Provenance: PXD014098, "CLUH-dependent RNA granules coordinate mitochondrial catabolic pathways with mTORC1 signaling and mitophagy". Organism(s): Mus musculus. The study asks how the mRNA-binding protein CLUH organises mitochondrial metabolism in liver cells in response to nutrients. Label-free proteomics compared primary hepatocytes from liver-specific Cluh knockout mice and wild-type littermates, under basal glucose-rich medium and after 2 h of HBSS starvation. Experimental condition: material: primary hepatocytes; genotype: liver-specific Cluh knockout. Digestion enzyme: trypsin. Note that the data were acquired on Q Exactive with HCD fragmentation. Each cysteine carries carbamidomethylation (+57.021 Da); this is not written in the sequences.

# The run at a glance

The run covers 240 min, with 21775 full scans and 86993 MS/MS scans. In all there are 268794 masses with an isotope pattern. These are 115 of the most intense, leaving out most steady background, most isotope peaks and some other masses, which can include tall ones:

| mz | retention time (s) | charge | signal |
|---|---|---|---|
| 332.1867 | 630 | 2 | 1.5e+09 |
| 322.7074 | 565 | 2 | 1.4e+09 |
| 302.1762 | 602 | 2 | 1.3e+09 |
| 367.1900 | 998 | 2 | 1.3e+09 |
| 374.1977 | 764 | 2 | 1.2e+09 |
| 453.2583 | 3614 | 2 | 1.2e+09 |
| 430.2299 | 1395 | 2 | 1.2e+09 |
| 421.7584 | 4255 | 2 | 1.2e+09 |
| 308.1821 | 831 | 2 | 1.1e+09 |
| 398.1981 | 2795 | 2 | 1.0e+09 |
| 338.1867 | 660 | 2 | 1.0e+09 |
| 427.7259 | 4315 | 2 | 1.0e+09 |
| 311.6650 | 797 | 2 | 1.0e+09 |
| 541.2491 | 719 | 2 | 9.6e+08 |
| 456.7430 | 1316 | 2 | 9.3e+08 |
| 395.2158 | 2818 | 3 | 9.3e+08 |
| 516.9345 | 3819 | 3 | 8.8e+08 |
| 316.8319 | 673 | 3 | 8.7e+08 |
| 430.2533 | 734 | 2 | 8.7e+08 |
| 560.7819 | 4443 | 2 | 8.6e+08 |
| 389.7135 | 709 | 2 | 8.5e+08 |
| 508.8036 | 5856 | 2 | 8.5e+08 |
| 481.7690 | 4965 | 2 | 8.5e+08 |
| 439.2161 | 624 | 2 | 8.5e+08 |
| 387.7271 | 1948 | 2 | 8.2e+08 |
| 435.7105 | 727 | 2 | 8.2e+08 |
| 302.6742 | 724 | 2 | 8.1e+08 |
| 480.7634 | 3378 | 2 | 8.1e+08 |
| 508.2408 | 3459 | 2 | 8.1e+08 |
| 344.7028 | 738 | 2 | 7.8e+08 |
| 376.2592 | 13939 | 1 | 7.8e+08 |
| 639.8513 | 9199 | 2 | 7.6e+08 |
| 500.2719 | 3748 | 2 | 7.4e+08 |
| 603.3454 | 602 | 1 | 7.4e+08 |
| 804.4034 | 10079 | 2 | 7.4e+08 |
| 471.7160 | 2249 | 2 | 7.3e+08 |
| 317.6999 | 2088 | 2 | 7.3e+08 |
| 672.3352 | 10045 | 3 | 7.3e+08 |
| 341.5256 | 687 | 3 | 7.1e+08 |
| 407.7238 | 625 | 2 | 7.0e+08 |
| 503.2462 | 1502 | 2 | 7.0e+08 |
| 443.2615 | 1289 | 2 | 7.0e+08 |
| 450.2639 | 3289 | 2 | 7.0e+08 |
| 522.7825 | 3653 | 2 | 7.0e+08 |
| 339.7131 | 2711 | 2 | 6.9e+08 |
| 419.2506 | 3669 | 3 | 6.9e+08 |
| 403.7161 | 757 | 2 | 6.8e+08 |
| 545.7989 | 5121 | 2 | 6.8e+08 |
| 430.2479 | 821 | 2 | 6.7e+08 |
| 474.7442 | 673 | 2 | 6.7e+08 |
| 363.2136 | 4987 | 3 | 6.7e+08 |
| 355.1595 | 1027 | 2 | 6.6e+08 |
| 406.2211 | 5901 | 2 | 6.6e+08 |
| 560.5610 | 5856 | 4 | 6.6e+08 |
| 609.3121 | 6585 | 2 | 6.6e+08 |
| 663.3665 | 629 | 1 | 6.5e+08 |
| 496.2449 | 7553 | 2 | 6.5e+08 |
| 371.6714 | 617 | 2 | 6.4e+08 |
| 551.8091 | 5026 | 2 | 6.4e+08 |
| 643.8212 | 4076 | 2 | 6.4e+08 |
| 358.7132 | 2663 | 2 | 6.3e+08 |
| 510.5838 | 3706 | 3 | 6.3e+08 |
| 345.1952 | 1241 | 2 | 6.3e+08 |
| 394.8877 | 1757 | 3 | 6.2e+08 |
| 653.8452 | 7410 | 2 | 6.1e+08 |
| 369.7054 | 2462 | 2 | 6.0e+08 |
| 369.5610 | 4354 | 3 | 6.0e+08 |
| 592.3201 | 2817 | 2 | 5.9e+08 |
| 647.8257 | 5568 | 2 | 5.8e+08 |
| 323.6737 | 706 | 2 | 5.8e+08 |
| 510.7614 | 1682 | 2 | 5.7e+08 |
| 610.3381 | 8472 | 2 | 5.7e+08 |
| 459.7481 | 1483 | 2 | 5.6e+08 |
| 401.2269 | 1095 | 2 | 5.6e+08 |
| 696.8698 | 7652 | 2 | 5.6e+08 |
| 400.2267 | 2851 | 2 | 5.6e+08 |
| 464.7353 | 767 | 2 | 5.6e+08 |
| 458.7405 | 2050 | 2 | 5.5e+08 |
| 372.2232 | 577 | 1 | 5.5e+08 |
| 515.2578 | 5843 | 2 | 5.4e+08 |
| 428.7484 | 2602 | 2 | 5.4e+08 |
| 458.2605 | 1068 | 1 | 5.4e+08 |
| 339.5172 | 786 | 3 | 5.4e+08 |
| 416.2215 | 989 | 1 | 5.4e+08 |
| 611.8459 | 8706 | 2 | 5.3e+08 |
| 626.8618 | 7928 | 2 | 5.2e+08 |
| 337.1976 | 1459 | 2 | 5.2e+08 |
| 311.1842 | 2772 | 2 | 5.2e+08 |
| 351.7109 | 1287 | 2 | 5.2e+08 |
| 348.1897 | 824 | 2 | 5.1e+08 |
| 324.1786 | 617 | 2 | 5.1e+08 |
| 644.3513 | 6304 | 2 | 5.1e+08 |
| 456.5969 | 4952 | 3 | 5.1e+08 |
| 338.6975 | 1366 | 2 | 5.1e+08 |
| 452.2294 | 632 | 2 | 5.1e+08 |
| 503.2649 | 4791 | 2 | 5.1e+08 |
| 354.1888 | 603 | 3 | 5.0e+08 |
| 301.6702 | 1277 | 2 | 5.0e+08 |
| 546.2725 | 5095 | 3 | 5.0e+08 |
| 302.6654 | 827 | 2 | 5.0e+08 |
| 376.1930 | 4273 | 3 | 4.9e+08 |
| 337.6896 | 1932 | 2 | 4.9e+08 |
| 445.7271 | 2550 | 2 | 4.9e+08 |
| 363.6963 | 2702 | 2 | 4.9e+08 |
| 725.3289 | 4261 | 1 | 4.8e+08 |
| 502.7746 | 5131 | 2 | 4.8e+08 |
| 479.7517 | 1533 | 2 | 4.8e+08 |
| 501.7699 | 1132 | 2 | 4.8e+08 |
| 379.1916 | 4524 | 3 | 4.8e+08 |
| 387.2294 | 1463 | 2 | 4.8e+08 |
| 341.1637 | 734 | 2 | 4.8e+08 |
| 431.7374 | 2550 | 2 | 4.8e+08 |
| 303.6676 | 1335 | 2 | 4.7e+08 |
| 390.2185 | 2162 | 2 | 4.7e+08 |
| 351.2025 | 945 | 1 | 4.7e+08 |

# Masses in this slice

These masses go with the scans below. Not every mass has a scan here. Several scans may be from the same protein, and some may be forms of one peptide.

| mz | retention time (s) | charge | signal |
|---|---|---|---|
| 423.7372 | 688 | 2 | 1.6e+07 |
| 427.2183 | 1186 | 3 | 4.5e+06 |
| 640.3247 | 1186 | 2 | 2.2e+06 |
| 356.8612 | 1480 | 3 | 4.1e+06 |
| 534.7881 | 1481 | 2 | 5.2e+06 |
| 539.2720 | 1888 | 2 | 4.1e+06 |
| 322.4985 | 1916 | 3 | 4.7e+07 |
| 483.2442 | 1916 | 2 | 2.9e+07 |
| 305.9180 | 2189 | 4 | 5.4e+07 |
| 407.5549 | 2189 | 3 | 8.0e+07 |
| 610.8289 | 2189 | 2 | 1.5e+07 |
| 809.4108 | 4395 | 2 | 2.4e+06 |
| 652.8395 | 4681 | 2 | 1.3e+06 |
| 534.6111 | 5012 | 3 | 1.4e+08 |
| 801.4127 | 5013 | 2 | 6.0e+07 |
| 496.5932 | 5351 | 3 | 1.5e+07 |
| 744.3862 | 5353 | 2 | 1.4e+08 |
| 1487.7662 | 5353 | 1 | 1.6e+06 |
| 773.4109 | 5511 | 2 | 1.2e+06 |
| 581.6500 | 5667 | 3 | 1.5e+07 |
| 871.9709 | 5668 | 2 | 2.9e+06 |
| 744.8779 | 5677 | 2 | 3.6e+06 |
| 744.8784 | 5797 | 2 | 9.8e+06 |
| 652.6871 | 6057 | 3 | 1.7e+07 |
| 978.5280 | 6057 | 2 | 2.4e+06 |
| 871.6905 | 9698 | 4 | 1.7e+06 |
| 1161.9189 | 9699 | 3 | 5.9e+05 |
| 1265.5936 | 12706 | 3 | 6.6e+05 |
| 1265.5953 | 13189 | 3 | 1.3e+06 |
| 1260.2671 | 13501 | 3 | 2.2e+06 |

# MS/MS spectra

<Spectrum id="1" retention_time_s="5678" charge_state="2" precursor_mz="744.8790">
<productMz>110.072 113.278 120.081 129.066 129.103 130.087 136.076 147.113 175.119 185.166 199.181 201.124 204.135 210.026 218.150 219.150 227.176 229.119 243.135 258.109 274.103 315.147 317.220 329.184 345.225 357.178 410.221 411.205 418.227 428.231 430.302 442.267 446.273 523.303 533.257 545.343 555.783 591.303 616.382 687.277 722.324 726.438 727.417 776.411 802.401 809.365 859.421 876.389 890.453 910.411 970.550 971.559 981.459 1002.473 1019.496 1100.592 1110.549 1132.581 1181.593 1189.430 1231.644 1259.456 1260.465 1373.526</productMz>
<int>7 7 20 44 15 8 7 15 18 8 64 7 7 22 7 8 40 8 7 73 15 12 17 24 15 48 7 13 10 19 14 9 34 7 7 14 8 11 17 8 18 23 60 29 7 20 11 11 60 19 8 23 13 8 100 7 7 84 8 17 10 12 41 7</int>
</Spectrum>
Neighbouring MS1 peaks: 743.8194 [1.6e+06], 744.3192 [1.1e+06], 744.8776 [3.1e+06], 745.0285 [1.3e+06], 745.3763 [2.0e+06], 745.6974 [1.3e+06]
Peptide call: GAQ[Deamidated]VIENCAVTGIR (0.99)
From: Sarcosine dehydrogenase, mitochondrial (Sardh, Q99LB7)
Ion assignments: {"b2": 129.066, "y1": 175.119, "internal-VT": 201.124, "internal-Q[Deamidated]V": 229.119, "internal-IE": 243.135, "b3": 258.109, "a4": 329.184, "y3": 345.225, "b4": 357.178, "y4": 446.273, "y5": 545.343, "y6": 616.382, "y7": 776.411, "y8": 890.453, "y9-NH3": 1002.473, "y9": 1019.496, "y10": 1132.581, "y11": 1231.644}

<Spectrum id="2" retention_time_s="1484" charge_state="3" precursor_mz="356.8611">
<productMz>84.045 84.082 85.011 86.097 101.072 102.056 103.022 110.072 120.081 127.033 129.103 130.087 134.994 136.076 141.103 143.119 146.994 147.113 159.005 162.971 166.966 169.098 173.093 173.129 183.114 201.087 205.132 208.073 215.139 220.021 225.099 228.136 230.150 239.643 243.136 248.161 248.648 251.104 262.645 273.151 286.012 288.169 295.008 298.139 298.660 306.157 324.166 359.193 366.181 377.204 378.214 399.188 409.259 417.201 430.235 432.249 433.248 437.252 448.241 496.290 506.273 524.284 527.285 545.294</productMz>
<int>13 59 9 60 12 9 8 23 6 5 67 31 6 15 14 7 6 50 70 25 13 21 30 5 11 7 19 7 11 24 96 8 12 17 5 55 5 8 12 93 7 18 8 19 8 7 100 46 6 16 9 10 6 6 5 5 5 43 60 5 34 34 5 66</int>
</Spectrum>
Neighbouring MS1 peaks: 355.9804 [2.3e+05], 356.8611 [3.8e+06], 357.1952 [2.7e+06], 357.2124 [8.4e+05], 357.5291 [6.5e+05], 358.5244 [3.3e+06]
Peptide call: SHVLSPAETK (0.99)
From: Sarcosine dehydrogenase, mitochondrial (Sardh, Q99LB7)
Ion assignments: {"Imm-E-H2O": 84.045, "Imm-K-NH3": 84.082, "Imm-L/I": 86.097, "Imm-E": 102.056, "Imm-H": 110.072, "y1-H2O": 129.103, "y1-NH3": 130.087, "internal-PA-CO": 141.103, "y1": 147.113, "internal-PA": 169.098, "internal-AE-CO": 173.093, "internal-AE": 201.087, "b2": 225.099, "y2-H2O": 230.150, "y2": 248.161, "b5^2": 262.645, "y5^2": 273.151, "internal-PAE": 298.139, "b3-H2O": 306.157, "b3": 324.166, "y3-H2O": 359.193, "y3": 377.204, "internal-PAET": 399.188, "a4": 409.259, "y4-H2O": 430.235, "b4": 437.252, "y4": 448.241, "a5": 496.290, "b5-H2O": 506.273, "b5": 524.284, "y5-H2O": 527.285, "y5": 545.294}

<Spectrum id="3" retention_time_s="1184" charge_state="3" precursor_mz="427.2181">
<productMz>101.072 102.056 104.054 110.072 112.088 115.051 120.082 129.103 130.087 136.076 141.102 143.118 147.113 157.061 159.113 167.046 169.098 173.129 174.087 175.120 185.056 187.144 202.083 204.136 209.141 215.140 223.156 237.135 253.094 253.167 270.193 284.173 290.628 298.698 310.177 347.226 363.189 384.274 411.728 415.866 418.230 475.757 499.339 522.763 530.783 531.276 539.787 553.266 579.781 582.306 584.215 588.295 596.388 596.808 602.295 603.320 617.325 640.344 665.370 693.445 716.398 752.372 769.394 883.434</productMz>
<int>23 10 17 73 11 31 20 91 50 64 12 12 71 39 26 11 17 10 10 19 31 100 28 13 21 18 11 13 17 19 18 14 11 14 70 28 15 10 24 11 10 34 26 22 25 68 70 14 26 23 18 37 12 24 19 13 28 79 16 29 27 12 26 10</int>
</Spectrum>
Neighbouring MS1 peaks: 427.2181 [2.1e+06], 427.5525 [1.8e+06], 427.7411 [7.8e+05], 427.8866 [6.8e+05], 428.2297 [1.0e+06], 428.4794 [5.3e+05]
Peptide call: SNQQRLNEYK (0.99)
From: Sarcosine dehydrogenase, mitochondrial (Sardh, Q99LB7)
Ion assignments: {"Imm-Q": 101.072, "Imm-E": 102.056, "Imm-R-NH3": 112.088, "y1-H2O": 129.103, "y1-NH3": 130.087, "Imm-Y": 136.076, "y1": 147.113, "a2": 174.087, "b2-NH3": 185.056, "b2": 202.083, "y2": 310.177, "y6^2": 411.728, "y7^2": 475.757, "y8-H2O^2": 530.783, "y8-NH3^2": 531.276, "y8^2": 539.787, "y4": 553.266, "y9-NH3^2": 588.295, "y9^2": 596.808}

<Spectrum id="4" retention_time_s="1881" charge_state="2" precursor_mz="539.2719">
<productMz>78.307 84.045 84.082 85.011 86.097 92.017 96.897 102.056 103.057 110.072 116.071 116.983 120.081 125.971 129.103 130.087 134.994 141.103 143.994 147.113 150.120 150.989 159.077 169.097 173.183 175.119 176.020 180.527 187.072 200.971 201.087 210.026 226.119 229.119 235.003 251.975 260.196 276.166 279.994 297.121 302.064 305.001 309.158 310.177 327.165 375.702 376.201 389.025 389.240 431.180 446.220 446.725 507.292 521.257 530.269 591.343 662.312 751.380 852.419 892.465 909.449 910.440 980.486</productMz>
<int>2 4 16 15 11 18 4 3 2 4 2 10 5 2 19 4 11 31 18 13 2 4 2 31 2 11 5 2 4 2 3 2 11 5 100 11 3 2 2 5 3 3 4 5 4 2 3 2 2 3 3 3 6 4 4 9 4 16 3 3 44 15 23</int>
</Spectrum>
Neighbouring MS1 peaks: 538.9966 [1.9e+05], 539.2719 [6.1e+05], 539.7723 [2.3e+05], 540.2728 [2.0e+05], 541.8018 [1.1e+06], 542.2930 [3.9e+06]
Peptide call: PAGTCTTLTR (0.99)
From: Sarcosine dehydrogenase, mitochondrial (Sardh, Q99LB7)
Ion assignments: {"Imm-L/I": 86.097, "a2": 141.103, "b2": 169.097, "y1": 175.119, "b3": 226.119, "y2": 276.166, "b4-H2O": 309.158, "b4": 327.165, "y8-H2O^2": 446.220, "y8-H2O^2 M+1": 446.725, "parent-H2O^2": 530.269, "y5": 591.343, "y6": 751.380, "y7": 852.419, "y8": 909.449, "y9": 980.486}

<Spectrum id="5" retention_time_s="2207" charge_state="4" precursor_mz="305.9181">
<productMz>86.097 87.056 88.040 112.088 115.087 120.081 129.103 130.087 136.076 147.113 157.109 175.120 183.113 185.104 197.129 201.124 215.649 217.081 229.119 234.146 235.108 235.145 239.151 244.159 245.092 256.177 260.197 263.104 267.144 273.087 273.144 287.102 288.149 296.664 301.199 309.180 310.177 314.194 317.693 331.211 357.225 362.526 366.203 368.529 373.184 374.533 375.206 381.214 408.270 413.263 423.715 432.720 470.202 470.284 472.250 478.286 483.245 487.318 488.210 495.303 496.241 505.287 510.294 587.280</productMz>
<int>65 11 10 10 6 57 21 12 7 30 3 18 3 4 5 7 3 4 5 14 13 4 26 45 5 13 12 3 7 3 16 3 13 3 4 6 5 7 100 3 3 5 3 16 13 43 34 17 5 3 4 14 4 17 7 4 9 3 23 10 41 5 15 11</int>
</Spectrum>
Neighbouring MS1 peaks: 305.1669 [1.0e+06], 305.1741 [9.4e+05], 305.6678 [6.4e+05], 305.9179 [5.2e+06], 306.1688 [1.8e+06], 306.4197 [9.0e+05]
Peptide call: VRTDDFGVRR (0.99)
From: Sarcosine dehydrogenase, mitochondrial (Sardh, Q99LB7)
Ion assignments: {"Imm-D": 88.040, "Imm-R-NH3": 112.088, "Imm-F": 120.081, "y1-H2O": 157.109, "y1": 175.120, "y3^2": 215.649, "internal-TD": 217.081, "internal-DF-CO": 235.108, "b2-NH3": 239.151, "y4^2": 244.159, "b2": 256.177, "internal-DF": 263.104, "y5-NH3^2": 309.180, "y2-NH3": 314.194, "y5^2": 317.693, "b3": 357.225, "y6-H2O^2": 366.203, "internal-RTD": 373.184, "y9^3": 374.533, "y6^2": 375.206, "y3-NH3": 413.263, "y7-H2O^2": 423.715, "y7^2": 432.720, "y4-NH3": 470.284, "b4": 472.250, "y8^2": 483.245, "internal-RTDD": 488.210, "b5": 587.280}

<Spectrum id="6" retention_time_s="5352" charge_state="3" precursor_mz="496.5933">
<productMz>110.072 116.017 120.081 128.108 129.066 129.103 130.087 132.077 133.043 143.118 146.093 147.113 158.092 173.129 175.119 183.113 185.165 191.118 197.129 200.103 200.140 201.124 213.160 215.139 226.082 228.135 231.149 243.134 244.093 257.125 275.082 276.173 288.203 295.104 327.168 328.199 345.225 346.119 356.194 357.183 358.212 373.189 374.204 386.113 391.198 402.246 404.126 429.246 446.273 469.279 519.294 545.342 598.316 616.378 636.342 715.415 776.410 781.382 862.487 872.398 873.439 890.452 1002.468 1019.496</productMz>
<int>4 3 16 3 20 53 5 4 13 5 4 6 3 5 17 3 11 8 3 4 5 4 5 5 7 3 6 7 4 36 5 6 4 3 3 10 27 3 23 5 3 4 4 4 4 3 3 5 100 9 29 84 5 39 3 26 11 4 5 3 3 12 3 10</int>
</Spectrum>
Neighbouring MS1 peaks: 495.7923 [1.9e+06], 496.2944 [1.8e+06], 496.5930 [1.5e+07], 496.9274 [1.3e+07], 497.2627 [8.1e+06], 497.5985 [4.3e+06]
Against scan 1, the neutral mass is about 0.99 Da lighter. Shared peaks include scan 1's y1, y3, y4, y5, y6, y7, y8 and y9. Moved by the same mass: scan 1's b3 to 257.125, b4 to 356.194.
Peptide call: GAQVIENCAVTGIR (0.99)
From: Sarcosine dehydrogenase, mitochondrial (Sardh, Q99LB7)
Ion assignments: {"b2": 129.066, "Imm-C(cam)": 133.043, "y1-NH3": 158.092, "internal-VT-CO": 173.129, "y1": 175.119, "internal-VT-H2O": 183.113, "internal-VI-CO": 185.165, "internal-AQ": 200.103, "internal-QV-CO": 200.140, "internal-VT": 201.124, "internal-VI": 213.160, "internal-IE-CO": 215.139, "internal-EN-H2O": 226.082, "internal-QV": 228.135, "internal-IE": 243.134, "internal-EN": 244.093, "b3": 257.125, "internal-NC": 275.082, "y2": 288.203, "y3-NH3": 328.199, "y3": 345.225, "internal-NCA": 346.119, "b4": 356.194, "internal-ENC-H2O": 386.113, "internal-ENC": 404.126, "y4-NH3": 429.246, "y4": 446.273, "b5": 469.279, "y5": 545.342, "b6": 598.316, "y6": 616.378, "y7": 776.410, "b8": 872.398, "y8": 890.452, "y9-NH3": 1002.468, "y9": 1019.496}

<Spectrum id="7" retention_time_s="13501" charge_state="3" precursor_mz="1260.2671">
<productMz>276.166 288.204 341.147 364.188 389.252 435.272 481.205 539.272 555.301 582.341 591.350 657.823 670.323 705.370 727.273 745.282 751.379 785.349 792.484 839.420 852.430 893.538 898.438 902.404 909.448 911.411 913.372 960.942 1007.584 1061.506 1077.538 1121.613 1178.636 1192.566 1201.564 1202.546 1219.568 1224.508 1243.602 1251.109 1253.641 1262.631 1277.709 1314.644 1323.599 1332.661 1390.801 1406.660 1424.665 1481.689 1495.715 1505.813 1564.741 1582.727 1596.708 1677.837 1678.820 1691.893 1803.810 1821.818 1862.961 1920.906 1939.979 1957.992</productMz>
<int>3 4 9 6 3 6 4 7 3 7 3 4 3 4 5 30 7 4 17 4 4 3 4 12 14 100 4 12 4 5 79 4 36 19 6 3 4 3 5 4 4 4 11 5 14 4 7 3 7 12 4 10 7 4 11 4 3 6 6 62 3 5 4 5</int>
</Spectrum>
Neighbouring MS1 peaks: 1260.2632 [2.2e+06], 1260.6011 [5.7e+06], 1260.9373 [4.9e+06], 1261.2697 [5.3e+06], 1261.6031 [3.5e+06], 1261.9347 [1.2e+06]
Compared with scan 4, this peptide measures about 2701.25 Da heavier. Recurring here: scan 4's y2, y5, y6, y7 and y8.
Peptide call: SLYPLMNVDDLYGTLYVPQDGTMDPAGTCTTLTR (0.99)
From: Sarcosine dehydrogenase, mitochondrial (Sardh, Q99LB7)
Ion assignments: {"y2": 276.166, "internal-PQD": 341.147, "b3": 364.188, "y3": 389.252, "y10^2": 539.272, "internal-PLMNV": 555.301, "y5": 591.350, "internal-PLMNVD": 670.323, "b6": 705.370, "y6": 751.379, "y7": 852.430, "y17-H2O^2": 902.404, "y8": 909.448, "y17^2": 911.411, "y18^2": 960.942, "y10": 1077.538, "y11": 1192.566, "b11-H2O": 1243.602, "y12": 1323.599, "b12-H2O": 1406.660, "b12": 1424.665, "b13": 1481.689, "b14-H2O": 1564.741, "b14": 1582.727, "y15": 1596.708, "b15-H2O": 1677.837, "b15-NH3": 1678.820, "y17-H2O": 1803.810, "y17": 1821.818, "y18": 1920.906, "b17-H2O": 1939.979, "b17": 1957.992}

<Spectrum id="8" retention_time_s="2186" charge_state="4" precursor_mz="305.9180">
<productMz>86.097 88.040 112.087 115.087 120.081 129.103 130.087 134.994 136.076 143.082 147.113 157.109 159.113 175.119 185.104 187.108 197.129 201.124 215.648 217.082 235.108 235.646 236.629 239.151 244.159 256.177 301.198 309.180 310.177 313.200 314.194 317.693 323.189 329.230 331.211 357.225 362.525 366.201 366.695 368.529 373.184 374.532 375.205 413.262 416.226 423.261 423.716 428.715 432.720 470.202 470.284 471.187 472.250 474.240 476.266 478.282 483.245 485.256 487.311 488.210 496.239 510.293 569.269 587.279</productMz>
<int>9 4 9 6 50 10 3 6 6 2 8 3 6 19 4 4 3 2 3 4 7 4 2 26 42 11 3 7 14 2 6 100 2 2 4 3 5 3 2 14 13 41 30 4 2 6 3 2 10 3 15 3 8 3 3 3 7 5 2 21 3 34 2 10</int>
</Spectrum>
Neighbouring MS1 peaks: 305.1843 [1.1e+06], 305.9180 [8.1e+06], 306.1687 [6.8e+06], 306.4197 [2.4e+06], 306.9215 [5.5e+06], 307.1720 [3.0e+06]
Same precursor as scan 5 and at about the same time. The peaks in common include scan 5's y1, y3^2, y4^2, y5^2, y6^2, y7^2, y8^2 and y9^3.
Peptide call: VRTDDFGVRR (0.99)
From: Sarcosine dehydrogenase, mitochondrial (Sardh, Q99LB7)
Ion assignments: {"Imm-D": 88.040, "Imm-R-NH3": 112.087, "Imm-F": 120.081, "y1-H2O": 157.109, "y1": 175.119, "y3^2": 215.648, "internal-TD": 217.082, "y4-NH3^2": 235.646, "b4^2": 236.629, "b2-NH3": 239.151, "y4^2": 244.159, "b2": 256.177, "y5-NH3^2": 309.180, "internal-GVR": 313.200, "y2-NH3": 314.194, "y5^2": 317.693, "a3": 329.230, "b3": 357.225, "y6-H2O^2": 366.201, "y6-NH3^2": 366.695, "internal-RTD": 373.184, "y9^3": 374.532, "y6^2": 375.205, "y3-NH3": 413.262, "y7-H2O^2": 423.716, "y7^2": 432.720, "y4-NH3": 470.284, "b4": 472.250, "y8-H2O^2": 474.240, "y8^2": 483.245, "y4": 487.311, "internal-RTDD": 488.210, "b5-H2O": 569.269, "b5": 587.279}

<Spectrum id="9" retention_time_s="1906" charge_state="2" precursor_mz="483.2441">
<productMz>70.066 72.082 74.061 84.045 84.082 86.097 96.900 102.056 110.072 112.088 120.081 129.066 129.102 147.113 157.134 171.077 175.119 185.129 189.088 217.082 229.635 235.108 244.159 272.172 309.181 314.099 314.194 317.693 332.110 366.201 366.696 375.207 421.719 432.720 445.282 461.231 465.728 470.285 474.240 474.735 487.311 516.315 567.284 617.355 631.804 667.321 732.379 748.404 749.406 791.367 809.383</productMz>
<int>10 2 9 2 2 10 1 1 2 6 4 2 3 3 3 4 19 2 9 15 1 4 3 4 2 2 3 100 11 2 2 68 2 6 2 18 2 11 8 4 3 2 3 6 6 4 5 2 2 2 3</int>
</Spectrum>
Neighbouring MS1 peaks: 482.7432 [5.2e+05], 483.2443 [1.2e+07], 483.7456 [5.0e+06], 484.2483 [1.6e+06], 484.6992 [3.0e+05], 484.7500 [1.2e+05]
Against scan 8, the neutral mass is about 255.17 Da lighter. Recurring here: that scan's y1, y4, y4^2, y5^2, y6^2 and y7^2. Moved by the same mass: that scan's b4 to 217.082 (b2 here), b5 to 332.110 (b3 here).
Peptide call: TDDFGVRR (0.99)
From: Sarcosine dehydrogenase, mitochondrial (Sardh, Q99LB7)
Ion assignments: {"Imm-V": 72.082, "a1": 74.061, "Imm-R-NH3": 112.088, "Imm-F": 120.081, "y1": 175.119, "a2": 189.088, "b2": 217.082, "y4^2": 244.159, "y5-NH3^2": 309.181, "b3-H2O": 314.099, "y2-NH3": 314.194, "y5^2": 317.693, "b3": 332.110, "y6-H2O^2": 366.201, "y6-NH3^2": 366.696, "y6^2": 375.207, "y7^2": 432.720, "y4-NH3": 470.285, "parent-H2O^2": 474.240, "parent-NH3^2": 474.735, "y4": 487.311, "y5-NH3": 617.355, "y6-NH3": 732.379, "y6": 749.406, "b7": 791.367}

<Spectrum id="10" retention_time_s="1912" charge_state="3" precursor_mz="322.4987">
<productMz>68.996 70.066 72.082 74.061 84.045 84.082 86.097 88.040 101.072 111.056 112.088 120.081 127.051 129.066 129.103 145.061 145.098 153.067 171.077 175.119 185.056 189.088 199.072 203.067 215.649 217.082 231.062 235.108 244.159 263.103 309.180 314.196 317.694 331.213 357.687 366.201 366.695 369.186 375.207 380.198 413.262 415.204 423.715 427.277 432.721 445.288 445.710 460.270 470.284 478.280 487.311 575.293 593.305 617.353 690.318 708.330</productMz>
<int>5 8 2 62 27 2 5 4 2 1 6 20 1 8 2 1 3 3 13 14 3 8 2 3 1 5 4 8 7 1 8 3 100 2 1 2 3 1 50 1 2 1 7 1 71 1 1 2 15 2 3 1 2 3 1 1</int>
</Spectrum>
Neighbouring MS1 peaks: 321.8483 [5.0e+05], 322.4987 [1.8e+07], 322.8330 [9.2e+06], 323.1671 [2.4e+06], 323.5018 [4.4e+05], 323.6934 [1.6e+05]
Same neutral mass as scan 9, at another charge and at about the same time. Shared peaks include that scan's b2, y1, y4, y4^2, y5^2, y6^2 and y7^2.
Peptide call: TDDFGVRR (0.99)
From: Sarcosine dehydrogenase, mitochondrial (Sardh, Q99LB7)
Ion assignments: {"Imm-V": 72.082, "a1": 74.061, "Imm-D": 88.040, "Imm-R-NH3": 112.088, "Imm-F": 120.081, "y1": 175.119, "a2": 189.088, "b2-H2O": 199.072, "internal-DD-CO": 203.067, "y3^2": 215.649, "b2": 217.082, "internal-DD": 231.062, "internal-DF-CO": 235.108, "y4^2": 244.159, "internal-DF": 263.103, "y5-NH3^2": 309.180, "y2-NH3": 314.196, "y5^2": 317.694, "y6-H2O^2": 366.201, "y6-NH3^2": 366.695, "y6^2": 375.207, "y3-NH3": 413.262, "y7-H2O^2": 423.715, "y7^2": 432.721, "internal-FGVR": 460.270, "y4-NH3": 470.284, "y4": 487.311, "y5-NH3": 617.353}

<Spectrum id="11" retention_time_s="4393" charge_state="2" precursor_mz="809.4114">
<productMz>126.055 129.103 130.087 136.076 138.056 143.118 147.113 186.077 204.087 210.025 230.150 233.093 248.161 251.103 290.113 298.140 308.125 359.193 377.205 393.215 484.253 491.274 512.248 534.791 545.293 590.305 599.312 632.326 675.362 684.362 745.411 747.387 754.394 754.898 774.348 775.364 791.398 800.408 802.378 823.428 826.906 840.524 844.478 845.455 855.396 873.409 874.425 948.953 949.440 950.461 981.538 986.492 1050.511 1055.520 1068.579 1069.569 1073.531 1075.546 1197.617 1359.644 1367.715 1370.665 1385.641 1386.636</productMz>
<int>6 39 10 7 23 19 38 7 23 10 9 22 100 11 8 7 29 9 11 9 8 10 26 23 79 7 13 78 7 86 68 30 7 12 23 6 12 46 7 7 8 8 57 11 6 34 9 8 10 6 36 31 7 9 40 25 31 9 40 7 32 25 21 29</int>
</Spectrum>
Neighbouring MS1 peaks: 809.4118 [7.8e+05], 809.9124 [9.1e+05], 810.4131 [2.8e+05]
Peptide call: unknown

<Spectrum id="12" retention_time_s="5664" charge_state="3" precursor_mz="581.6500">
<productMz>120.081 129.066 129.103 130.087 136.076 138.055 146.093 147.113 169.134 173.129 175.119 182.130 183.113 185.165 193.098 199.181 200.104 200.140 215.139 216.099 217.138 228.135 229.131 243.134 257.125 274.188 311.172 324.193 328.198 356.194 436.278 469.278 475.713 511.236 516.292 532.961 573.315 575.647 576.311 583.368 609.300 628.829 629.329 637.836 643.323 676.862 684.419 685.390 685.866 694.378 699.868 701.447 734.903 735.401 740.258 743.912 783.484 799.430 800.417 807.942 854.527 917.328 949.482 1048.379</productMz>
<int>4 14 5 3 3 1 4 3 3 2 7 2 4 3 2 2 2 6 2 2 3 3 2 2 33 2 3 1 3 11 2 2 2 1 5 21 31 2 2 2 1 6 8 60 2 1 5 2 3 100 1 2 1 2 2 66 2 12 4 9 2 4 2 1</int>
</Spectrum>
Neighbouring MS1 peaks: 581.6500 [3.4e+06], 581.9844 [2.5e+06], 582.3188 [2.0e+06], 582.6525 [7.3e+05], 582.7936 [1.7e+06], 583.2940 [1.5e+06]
Against scan 6, this peptide measures about 255.17 Da heavier. Shared peaks include scan 6's b2, b3, b4, b5 and y1. Moved by the same mass: scan 6's y4 to 701.447 (y6 here).
Peptide call: GAQVIENCAVTGIRVR (0.99)
From: Sarcosine dehydrogenase, mitochondrial (Sardh, Q99LB7)
Ion assignments: {"b2": 129.066, "y1": 175.119, "internal-AQ": 200.104, "internal-QV-CO": 200.140, "internal-IE-CO": 215.139, "internal-QV": 228.135, "a3": 229.131, "internal-IE": 243.134, "b3": 257.125, "y2": 274.188, "a4": 328.198, "b4": 356.194, "y8^2": 436.278, "b5": 469.278, "y9^2": 516.292, "y10^2": 573.315, "parent-H2O^3": 575.647, "y5-NH3": 583.368, "y11-H2O^2": 628.829, "y11-NH3^2": 629.329, "y11^2": 637.836, "y6-NH3": 684.419, "y12-NH3^2": 685.866, "y12^2": 694.378, "y6": 701.447, "y13-H2O^2": 734.903, "y13-NH3^2": 735.401, "y13^2": 743.912, "y7-NH3": 783.484, "y14-NH3^2": 799.430, "y14^2": 807.942, "y8-NH3": 854.527}

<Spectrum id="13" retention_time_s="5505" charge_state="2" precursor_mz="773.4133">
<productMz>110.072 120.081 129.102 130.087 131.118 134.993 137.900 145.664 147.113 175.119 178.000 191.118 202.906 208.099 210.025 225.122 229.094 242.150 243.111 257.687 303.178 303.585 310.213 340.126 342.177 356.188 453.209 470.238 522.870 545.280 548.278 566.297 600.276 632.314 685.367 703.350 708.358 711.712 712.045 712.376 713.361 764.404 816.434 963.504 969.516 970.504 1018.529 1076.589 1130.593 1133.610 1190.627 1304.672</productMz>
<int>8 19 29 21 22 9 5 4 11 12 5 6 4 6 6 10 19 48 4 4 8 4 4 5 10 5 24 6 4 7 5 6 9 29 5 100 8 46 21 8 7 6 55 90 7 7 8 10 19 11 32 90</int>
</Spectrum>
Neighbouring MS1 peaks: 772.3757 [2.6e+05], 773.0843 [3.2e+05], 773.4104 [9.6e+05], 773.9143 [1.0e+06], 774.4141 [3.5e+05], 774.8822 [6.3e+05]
Peptide call: IQNGGLFIASNQQR (0.99)
From: Sarcosine dehydrogenase, mitochondrial (Sardh, Q99LB7)
Ion assignments: {"Imm-F": 120.081, "y1": 175.119, "b2-NH3": 225.122, "internal-NGG": 229.094, "b2": 242.150, "internal-QN": 243.111, "y2": 303.178, "internal-NGGL": 342.177, "b5-NH3": 453.209, "b5": 470.238, "y4": 545.280, "b6-NH3": 566.297, "y5": 632.314, "y6": 703.350, "y13-NH3^2": 708.358, "b7-H2O": 712.376, "b7-NH3": 713.361, "parent-H2O^2": 764.404, "y7": 816.434, "y8": 963.504, "y9": 1076.589, "y10": 1133.610, "y11": 1190.627, "y12": 1304.672}

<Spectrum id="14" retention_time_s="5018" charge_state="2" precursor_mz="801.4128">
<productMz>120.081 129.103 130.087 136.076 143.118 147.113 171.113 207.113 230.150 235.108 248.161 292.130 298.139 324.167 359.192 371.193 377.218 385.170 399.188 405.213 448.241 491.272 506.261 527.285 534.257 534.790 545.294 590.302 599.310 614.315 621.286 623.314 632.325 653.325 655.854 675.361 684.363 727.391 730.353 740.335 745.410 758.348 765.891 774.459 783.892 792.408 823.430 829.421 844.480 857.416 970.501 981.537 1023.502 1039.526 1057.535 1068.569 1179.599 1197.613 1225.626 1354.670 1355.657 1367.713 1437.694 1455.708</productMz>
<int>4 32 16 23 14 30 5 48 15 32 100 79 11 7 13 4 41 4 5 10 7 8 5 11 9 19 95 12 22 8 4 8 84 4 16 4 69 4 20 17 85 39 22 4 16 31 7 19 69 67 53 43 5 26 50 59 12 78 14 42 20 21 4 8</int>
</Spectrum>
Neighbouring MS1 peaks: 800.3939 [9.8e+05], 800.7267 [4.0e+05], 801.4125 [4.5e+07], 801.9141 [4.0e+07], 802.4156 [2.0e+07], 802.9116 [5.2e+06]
Against scan 2, the neutral mass is about 533.25 Da heavier. Recurring here: scan 2's y1, y2, y4 and y5. Moved by the same mass: that scan's b2 to 758.348 (b7 here), b3 to 857.416 (b8 here), b4 to 970.501 (b9 here), b5 to 1057.535 (b10 here).
Peptide call: AYGIESHVLSPAETK (0.99)
From: Sarcosine dehydrogenase, mitochondrial (Sardh, Q99LB7)
Ion assignments: {"y1-H2O": 129.103, "y1-NH3": 130.087, "Imm-Y": 136.076, "internal-GI-CO": 143.118, "y1": 147.113, "internal-GI": 171.113, "a2": 207.113, "y2-H2O": 230.150, "b2": 235.108, "y2": 248.161, "b3": 292.130, "internal-PAE": 298.139, "internal-SHV": 324.167, "y3-H2O": 359.192, "a4": 377.218, "internal-SPAE": 385.170, "internal-PAET": 399.188, "b4": 405.213, "y4": 448.241, "y9^2": 491.272, "a5": 506.261, "y5-H2O": 527.285, "b5": 534.257, "y10^2": 534.790, "y5": 545.294, "y11-H2O^2": 590.302, "y11^2": 599.310, "y6-H2O": 614.315, "b6": 621.286, "y6": 632.325, "y12^2": 655.854, "y13-H2O^2": 675.361, "y13^2": 684.363, "a7": 730.353, "b7-H2O": 740.335, "y7": 745.410, "b7": 758.348, "y14^2": 765.891, "parent-H2O^2": 792.408, "a8": 829.421, "y8": 844.480, "b8": 857.416, "b9": 970.501, "y9": 981.537, "b10-H2O": 1039.526, "b10": 1057.535, "y10": 1068.569, "y11-H2O": 1179.599, "y11": 1197.613, "b12": 1225.626, "b13": 1354.670, "y13": 1367.713, "b14-H2O": 1437.694, "b14": 1455.708}

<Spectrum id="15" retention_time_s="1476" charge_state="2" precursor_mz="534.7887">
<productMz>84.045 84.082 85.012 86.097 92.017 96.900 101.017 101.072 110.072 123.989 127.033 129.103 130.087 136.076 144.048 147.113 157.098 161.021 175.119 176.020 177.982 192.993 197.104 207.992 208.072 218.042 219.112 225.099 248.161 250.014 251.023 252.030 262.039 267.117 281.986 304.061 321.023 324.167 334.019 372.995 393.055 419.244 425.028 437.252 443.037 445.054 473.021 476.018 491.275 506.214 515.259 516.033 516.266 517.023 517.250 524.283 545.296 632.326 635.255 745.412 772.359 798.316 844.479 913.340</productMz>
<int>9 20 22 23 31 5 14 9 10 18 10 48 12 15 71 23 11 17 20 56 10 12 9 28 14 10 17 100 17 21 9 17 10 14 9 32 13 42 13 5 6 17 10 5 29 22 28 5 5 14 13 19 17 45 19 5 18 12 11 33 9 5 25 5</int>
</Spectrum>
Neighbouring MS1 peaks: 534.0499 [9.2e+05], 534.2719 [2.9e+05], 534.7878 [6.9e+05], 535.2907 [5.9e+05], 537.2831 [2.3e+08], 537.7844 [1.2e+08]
Same neutral mass as scan 2, at another charge and at about the same time. Recurring here: scan 2's b2, b3, b4, b5, y1, y2 and y5.
Peptide call: SHVLSPAETK (0.99)
From: Sarcosine dehydrogenase, mitochondrial (Sardh, Q99LB7)
Ion assignments: {"Imm-E-H2O": 84.045, "Imm-K-NH3": 84.082, "Imm-L/I": 86.097, "Imm-H": 110.072, "y1-H2O": 129.103, "y1-NH3": 130.087, "y1": 147.113, "a2": 197.104, "b2": 225.099, "y2": 248.161, "b3": 324.167, "b4-H2O": 419.244, "b4": 437.252, "y9^2": 491.275, "b5": 524.283, "y5": 545.296, "y6": 632.326, "y7": 745.412, "y8": 844.479}

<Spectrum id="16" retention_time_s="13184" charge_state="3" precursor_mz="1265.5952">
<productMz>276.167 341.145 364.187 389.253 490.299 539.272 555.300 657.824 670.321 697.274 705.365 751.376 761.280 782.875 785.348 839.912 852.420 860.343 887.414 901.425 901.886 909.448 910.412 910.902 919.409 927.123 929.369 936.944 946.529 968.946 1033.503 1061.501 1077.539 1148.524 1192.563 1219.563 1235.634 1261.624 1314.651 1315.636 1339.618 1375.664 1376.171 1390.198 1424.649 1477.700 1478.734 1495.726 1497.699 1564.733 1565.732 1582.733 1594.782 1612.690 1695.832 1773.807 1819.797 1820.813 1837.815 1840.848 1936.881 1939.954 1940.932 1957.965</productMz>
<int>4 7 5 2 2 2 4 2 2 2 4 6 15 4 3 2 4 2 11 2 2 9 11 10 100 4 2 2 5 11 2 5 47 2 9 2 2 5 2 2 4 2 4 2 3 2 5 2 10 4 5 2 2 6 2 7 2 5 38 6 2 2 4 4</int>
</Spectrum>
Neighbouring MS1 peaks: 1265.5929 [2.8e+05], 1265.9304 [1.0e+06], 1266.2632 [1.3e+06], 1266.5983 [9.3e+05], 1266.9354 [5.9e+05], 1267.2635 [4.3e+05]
Relative to scan 7, the neutral mass is about 15.98 Da heavier. The peaks in common include that scan's y2, y3, y6, y7, y8, y10, y10^2 and y11. Shifted by that mass, divided by the ion's charge: that scan's y15 to 1612.690, y17 to 1837.815, y17^2 to 919.409, y18 to 1936.881, y18^2 to 968.946.
Peptide call: SLYPLMNVDDLYGTLYVPQDGTM[Oxidation]DPAGTCTTLTR (0.99)
From: Sarcosine dehydrogenase, mitochondrial (Sardh, Q99LB7)
Ion assignments: {"y2": 276.167, "internal-PQD": 341.145, "b3": 364.187, "y3": 389.253, "y4": 490.299, "y10^2": 539.272, "internal-PLMNV": 555.300, "internal-PLMNVD": 670.321, "b6": 705.365, "y6": 751.376, "y7": 852.420, "y17-CH4SO^2": 887.414, "y8": 909.448, "y17-H2O^2": 910.412, "y17-NH3^2": 910.902, "y17^2": 919.409, "y18-CH4SO^2": 936.944, "y18^2": 968.946, "b9": 1033.503, "y10": 1077.539, "b10": 1148.524, "y11": 1192.563, "b11": 1261.624, "b14-H2O": 1564.733, "b14-NH3": 1565.732, "b14": 1582.733, "y15": 1612.690, "b15": 1695.832, "y17-CH4SO": 1773.807, "y17-H2O": 1819.797, "y17": 1837.815, "y18": 1936.881, "b17-H2O": 1939.954, "b17-NH3": 1940.932, "b17": 1957.965}

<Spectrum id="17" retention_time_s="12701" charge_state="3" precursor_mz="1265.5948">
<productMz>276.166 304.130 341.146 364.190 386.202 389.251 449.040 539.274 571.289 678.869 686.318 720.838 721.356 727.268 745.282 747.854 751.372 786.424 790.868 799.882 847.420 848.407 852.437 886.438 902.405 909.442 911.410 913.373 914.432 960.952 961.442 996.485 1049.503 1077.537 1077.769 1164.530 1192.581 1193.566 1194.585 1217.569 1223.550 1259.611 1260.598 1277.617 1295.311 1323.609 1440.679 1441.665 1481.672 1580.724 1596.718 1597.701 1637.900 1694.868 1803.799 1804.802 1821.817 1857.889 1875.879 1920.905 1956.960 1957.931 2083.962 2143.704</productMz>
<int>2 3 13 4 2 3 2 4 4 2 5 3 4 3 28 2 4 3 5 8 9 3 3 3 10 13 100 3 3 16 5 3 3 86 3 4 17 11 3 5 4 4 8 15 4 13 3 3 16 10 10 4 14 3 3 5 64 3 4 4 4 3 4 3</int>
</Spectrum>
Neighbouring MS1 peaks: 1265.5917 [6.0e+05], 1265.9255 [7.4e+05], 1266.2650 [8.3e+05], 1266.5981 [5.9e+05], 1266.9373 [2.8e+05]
Same precursor as scan 16, but 8 min earlier. A modification may sit on another residue here, which would move the fragments between the two sites. The peaks in common include that scan's y2, y3, y6, y7, y8, y10, y10^2 and y11.
Peptide call: SLYPLM[Oxidation]NVDDLYGTLYVPQDGTMDPAGTCTTLTR (0.99)
From: Sarcosine dehydrogenase, mitochondrial (Sardh, Q99LB7)
Ion assignments: {"y2": 276.166, "internal-PQD": 341.146, "b3": 364.190, "y3": 389.251, "y10^2": 539.274, "internal-PLM[Oxidation]NV": 571.289, "internal-PLM[Oxidation]NVD": 686.318, "b6": 721.356, "y6": 751.372, "y7": 852.437, "y17-H2O^2": 902.405, "y8": 909.442, "y17^2": 911.410, "y18^2": 960.952, "b9": 1049.503, "y10": 1077.537, "b10": 1164.530, "y11": 1192.581, "parent-H2O^3": 1259.611, "b11-NH3": 1260.598, "b11": 1277.617, "y12": 1323.609, "b12": 1440.679, "y14": 1481.672, "b14-H2O": 1580.724, "y15": 1596.718, "y17-H2O": 1803.799, "y17-NH3": 1804.802, "y17": 1821.817, "b16-NH3": 1857.889, "y18": 1920.905, "b17-NH3": 1956.960, "y19": 2083.962}

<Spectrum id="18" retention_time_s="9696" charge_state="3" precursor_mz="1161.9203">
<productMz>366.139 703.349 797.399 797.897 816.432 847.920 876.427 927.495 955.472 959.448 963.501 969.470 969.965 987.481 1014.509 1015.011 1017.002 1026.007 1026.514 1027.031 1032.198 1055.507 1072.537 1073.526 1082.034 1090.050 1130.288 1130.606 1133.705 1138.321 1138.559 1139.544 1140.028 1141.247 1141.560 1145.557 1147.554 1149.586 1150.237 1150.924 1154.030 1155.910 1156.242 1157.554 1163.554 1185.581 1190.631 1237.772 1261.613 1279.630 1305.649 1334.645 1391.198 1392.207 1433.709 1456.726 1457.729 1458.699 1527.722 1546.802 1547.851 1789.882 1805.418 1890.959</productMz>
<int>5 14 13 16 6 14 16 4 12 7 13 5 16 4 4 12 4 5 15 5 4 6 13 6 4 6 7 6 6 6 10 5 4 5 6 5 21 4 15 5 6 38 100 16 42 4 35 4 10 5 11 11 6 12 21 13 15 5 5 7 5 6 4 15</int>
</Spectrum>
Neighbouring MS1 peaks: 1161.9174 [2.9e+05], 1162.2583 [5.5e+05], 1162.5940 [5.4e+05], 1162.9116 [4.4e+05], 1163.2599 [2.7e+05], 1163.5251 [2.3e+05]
Compared with scan 13, this peptide measures about 1937.93 Da heavier. Recurring here: scan 13's y6, y7, y8 and y11.
Peptide call: QVVSRDLEEETGLHTGWIQN[Deamidated]GGLFIASNQQR (0.90)
From: Sarcosine dehydrogenase, mitochondrial (Sardh, Q99LB7)
Ion assignments: {"y6": 703.349, "b14^2": 797.399, "b14^2 M+1": 797.897, "y7": 816.432, "b15^2": 847.920, "b16^2": 876.427, "b8": 927.495, "y8": 963.501, "b17^2": 969.470, "y18^2": 1014.509, "b18-H2O^2": 1017.002, "b18^2": 1026.007, "b19^2": 1090.050, "b20-H2O^2": 1138.559, "y21-NH3^2": 1141.560, "b20^2": 1147.554, "parent-H2O^3": 1155.910, "parent-NH3^3": 1156.242, "b10": 1185.581, "y11": 1190.631, "y12": 1305.649, "b24^2": 1334.645, "b25^2": 1391.198, "y13": 1433.709, "b13": 1456.726, "b13 M+1": 1457.729, "y14": 1546.802, "y16": 1789.882, "y17": 1890.959}

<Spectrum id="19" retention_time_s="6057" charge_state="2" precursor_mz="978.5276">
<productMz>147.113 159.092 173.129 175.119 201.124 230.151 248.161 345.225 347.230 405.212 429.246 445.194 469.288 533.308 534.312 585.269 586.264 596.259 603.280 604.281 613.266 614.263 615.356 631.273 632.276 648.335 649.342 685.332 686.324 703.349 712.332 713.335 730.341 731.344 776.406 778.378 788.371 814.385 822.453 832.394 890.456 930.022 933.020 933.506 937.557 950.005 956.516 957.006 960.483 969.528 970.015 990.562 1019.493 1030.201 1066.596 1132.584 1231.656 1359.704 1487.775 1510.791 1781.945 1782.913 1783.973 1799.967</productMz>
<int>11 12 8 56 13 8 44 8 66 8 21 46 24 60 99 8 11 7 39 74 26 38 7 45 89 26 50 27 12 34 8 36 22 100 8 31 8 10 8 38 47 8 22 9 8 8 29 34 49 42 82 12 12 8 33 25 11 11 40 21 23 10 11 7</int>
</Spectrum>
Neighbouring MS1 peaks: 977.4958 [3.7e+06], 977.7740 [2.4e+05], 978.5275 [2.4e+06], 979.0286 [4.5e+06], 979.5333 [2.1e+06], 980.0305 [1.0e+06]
Against scan 6, the neutral mass is about 468.28 Da heavier. The peaks in common include that scan's y1, y3, y7, y8 and y9. Shifted by that mass: scan 6's b5 to 937.557 (b10 here), b6 to 1066.596 (b11 here).
Peptide call: AAVARGAQVIENCAVTGIR (0.99)
From: Sarcosine dehydrogenase, mitochondrial (Sardh, Q99LB7)
Ion assignments: {"y1": 175.119, "y3": 345.225, "y4-NH3": 429.246, "b5": 469.288, "y7": 776.406, "y8": 890.456, "b10": 937.557, "parent-H2O^2": 969.528, "parent-NH3^2": 970.015, "y9": 1019.493, "b11": 1066.596, "y10": 1132.584, "y11": 1231.656, "y12": 1359.704, "y14": 1487.775, "b15": 1510.791, "b18": 1781.945}

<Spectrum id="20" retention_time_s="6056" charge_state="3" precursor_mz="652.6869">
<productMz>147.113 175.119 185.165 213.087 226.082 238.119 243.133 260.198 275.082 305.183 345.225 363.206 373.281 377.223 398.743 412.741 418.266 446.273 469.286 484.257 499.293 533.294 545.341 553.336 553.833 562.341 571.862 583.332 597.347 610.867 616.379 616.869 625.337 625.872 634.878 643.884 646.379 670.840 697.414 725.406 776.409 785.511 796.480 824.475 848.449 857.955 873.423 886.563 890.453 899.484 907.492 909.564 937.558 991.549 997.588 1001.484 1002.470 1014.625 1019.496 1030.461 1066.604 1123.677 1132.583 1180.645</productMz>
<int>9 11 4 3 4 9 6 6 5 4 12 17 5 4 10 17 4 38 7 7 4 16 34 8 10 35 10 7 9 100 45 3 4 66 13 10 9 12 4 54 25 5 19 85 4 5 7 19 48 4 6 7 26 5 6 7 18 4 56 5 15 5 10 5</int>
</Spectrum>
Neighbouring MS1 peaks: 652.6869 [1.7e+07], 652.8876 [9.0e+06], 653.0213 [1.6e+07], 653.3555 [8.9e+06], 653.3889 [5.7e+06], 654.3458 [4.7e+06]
The same neutral mass as scan 19, in a different charge state and at about the same time. The peaks in common include that scan's b10, b11, y1, y3, y7, y8, y9 and y10.
Peptide call: AAVARGAQVIENCAVTGIR (0.99)
From: Sarcosine dehydrogenase, mitochondrial (Sardh, Q99LB7)
Ion assignments: {"y1": 175.119, "internal-IE": 243.133, "internal-NC": 275.082, "y3": 345.225, "b8^2": 363.206, "b9^2": 412.741, "y4": 446.273, "b5": 469.286, "y5": 545.341, "b7": 597.347, "y6": 616.379, "b13^2": 670.840, "a8": 697.414, "b8": 725.406, "y7": 776.409, "a9": 796.480, "b9": 824.475, "y16^2": 857.955, "y8-NH3": 873.423, "y8": 890.453, "y17^2": 907.492, "a10": 909.564, "b10": 937.558, "y9-H2O": 1001.484, "y9-NH3": 1002.470, "y9": 1019.496, "b11": 1066.604, "y10": 1132.583, "b12": 1180.645}

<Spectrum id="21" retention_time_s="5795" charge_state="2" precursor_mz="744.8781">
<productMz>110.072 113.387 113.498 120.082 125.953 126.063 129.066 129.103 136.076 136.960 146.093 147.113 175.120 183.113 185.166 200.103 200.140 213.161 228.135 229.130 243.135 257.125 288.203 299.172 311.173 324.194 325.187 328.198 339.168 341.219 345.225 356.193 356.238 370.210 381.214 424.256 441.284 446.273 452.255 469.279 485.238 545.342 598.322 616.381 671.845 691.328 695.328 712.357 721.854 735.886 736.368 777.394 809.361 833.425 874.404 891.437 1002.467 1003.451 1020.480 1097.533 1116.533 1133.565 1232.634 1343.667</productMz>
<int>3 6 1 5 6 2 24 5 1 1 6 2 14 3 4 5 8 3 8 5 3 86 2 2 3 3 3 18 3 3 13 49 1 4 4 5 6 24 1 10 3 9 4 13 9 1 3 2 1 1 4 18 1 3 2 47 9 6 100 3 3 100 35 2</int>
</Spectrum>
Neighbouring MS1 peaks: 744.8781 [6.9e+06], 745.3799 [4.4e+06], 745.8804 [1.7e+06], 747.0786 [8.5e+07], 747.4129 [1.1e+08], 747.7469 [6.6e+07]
The same precursor as scan 1, but 2 min later. A modification may sit on another residue here, which would move the fragments between the two sites. Recurring here: scan 1's b2, y1, y3, y4, y5 and y6.
Peptide call: GAQVIEN[Deamidated]CAVTGIR (0.60)
From: Sarcosine dehydrogenase, mitochondrial (Sardh, Q99LB7), if the peptide is right
Ion assignments: {"b2": 129.066, "y1": 175.120, "internal-VI-CO": 185.166, "internal-AQ": 200.103, "internal-QV-CO": 200.140, "internal-VI": 213.161, "internal-QV": 228.135, "a3": 229.130, "internal-IE": 243.135, "b3": 257.125, "y2": 288.203, "internal-AQV": 299.172, "y3-NH3": 328.198, "b4-NH3": 339.168, "internal-QVI": 341.219, "y3": 345.225, "b4": 356.193, "a5": 441.284, "y4": 446.273, "b5-NH3": 452.255, "b5": 469.279, "y5": 545.342, "b6": 598.322, "y6": 616.381, "y12-H2O^2": 671.845, "parent-NH3^2": 736.368, "y8-NH3": 874.404, "y8": 891.437, "y9-H2O": 1002.467, "y9-NH3": 1003.451, "y9": 1020.480, "y10-NH3": 1116.533, "y10": 1133.565, "y11": 1232.634, "y12-NH3": 1343.667}

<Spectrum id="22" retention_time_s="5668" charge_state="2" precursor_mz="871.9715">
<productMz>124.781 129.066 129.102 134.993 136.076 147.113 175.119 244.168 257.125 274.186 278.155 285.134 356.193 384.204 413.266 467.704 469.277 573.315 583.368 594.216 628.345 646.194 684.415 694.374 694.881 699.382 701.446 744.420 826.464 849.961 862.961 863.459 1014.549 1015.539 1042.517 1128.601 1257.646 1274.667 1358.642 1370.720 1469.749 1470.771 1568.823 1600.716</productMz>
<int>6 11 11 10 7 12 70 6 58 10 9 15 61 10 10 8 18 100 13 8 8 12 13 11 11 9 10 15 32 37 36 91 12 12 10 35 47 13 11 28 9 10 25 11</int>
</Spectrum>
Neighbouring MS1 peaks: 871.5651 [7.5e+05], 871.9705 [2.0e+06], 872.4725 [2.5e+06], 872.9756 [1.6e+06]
Same neutral mass as scan 12, in a different charge state and at about the same time. Shared peaks include scan 12's b3, b4, b5, y1, y2, y6, y10^2 and y12^2.
Peptide call: GAQVIENCAVTGIRVR (0.99)
From: Sarcosine dehydrogenase, mitochondrial (Sardh, Q99LB7)
Ion assignments: {"b2": 129.066, "y1": 175.119, "b3": 257.125, "y2": 274.186, "b4": 356.193, "y3-NH3": 413.266, "b5": 469.277, "y10^2": 573.315, "y5-NH3": 583.368, "y6-NH3": 684.415, "y12^2": 694.374, "y12^2 M+1": 694.881, "y6": 701.446, "parent-H2O^2": 862.961, "parent-NH3^2": 863.459, "y9-NH3": 1014.549, "y10-NH3": 1128.601, "y11-NH3": 1257.646, "y11": 1274.667, "y12-NH3": 1370.720, "b14": 1469.749, "b15": 1568.823}

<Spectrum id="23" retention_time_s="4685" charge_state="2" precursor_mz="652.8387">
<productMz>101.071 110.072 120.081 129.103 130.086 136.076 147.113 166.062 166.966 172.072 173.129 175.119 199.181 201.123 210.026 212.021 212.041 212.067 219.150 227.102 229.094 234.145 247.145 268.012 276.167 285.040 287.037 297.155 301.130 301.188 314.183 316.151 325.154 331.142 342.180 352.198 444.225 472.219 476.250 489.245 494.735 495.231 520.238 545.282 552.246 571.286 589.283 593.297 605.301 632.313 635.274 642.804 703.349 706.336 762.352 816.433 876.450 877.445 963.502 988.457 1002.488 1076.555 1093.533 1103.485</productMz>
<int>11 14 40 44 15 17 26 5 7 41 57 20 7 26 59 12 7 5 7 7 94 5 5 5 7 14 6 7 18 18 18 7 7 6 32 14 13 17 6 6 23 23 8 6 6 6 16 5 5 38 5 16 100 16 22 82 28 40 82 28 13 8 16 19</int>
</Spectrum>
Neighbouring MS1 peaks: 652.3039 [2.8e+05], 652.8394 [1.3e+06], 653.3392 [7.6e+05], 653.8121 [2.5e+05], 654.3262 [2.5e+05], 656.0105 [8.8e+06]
Compared with scan 13, this peptide measures about 241.15 Da lighter. Recurring here: that scan's y1, y4, y5, y6, y7 and y8. Shifted by that mass: scan 13's b5 to 229.094 (b3 here).
Peptide call: NGGLFIASNQQR (0.99)
From: Sarcosine dehydrogenase, mitochondrial (Sardh, Q99LB7)
Ion assignments: {"Imm-Q": 101.071, "Imm-F": 120.081, "b2": 172.072, "y1": 175.119, "b3-NH3": 212.067, "b3": 229.094, "a4": 314.183, "b4-NH3": 325.154, "b4": 342.180, "b5-NH3": 472.219, "b5": 489.245, "y4": 545.282, "y5": 632.313, "y6": 703.349, "y7": 816.433, "y8": 963.502}

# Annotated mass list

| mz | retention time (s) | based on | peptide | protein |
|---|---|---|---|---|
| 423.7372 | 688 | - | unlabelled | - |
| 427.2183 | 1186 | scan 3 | SNQQRLNEYK | Sardh |
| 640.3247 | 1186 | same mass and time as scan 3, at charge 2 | SNQQRLNEYK | Sardh |
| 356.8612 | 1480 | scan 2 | SHVLSPAETK | Sardh |
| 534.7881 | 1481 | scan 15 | SHVLSPAETK | Sardh |
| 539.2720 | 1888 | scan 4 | PAGTCTTLTR | Sardh |
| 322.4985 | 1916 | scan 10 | TDDFGVRR | Sardh |
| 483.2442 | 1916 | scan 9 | TDDFGVRR | Sardh |
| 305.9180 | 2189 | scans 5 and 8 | VRTDDFGVRR | Sardh |
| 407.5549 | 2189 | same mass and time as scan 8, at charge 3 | VRTDDFGVRR | Sardh |
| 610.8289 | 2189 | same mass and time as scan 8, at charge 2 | VRTDDFGVRR | Sardh |
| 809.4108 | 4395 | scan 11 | unlabelled | - |
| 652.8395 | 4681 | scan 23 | NGGLFIASNQQR | Sardh |
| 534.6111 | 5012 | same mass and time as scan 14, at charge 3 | AYGIESHVLSPAETK | Sardh |
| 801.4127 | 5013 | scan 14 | AYGIESHVLSPAETK | Sardh |
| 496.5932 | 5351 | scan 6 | GAQVIENCAVTGIR | Sardh |
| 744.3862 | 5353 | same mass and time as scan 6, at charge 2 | GAQVIENCAVTGIR | Sardh |
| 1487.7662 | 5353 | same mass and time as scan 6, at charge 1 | GAQVIENCAVTGIR | Sardh |
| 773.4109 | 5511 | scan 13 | IQNGGLFIASNQQR | Sardh |
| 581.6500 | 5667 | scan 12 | GAQVIENCAVTGIRVR | Sardh |
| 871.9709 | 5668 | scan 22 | GAQVIENCAVTGIRVR | Sardh |
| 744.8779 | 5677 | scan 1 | GAQ[Deamidated]VIENCAVTGIR | Sardh |
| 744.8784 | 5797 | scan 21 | GAQVIEN[Deamidated]CAVTGIR (uncertain) | Sardh, if the peptide is right |
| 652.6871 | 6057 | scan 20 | AAVARGAQVIENCAVTGIR | Sardh |
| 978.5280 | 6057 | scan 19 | AAVARGAQVIENCAVTGIR | Sardh |
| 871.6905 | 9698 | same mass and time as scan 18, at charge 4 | QVVSRDLEEETGLHTGWIQN[Deamidated]GGLFIASNQQR | Sardh |
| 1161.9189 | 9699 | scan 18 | QVVSRDLEEETGLHTGWIQN[Deamidated]GGLFIASNQQR | Sardh |
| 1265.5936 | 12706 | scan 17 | SLYPLM[Oxidation]NVDDLYGTLYVPQDGTMDPAGTCTTLTR | Sardh |
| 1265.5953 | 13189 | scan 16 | SLYPLMNVDDLYGTLYVPQDGTM[Oxidation]DPAGTCTTLTR | Sardh |
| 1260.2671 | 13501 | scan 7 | SLYPLMNVDDLYGTLYVPQDGTMDPAGTCTTLTR | Sardh |

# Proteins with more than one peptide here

- Scans 1, 2, 3, 4, 5, 6, 7, 8, 9, 10, 12, 13, 14, 15, 16, 17, 18, 19, 20, 22 and 23: 13 peptides of Sarcosine dehydrogenase, mitochondrial (Sardh, Q99LB7). These scans cover residues 132-167 and 175-252 of its 919 residues. Scan 21 may belong here too.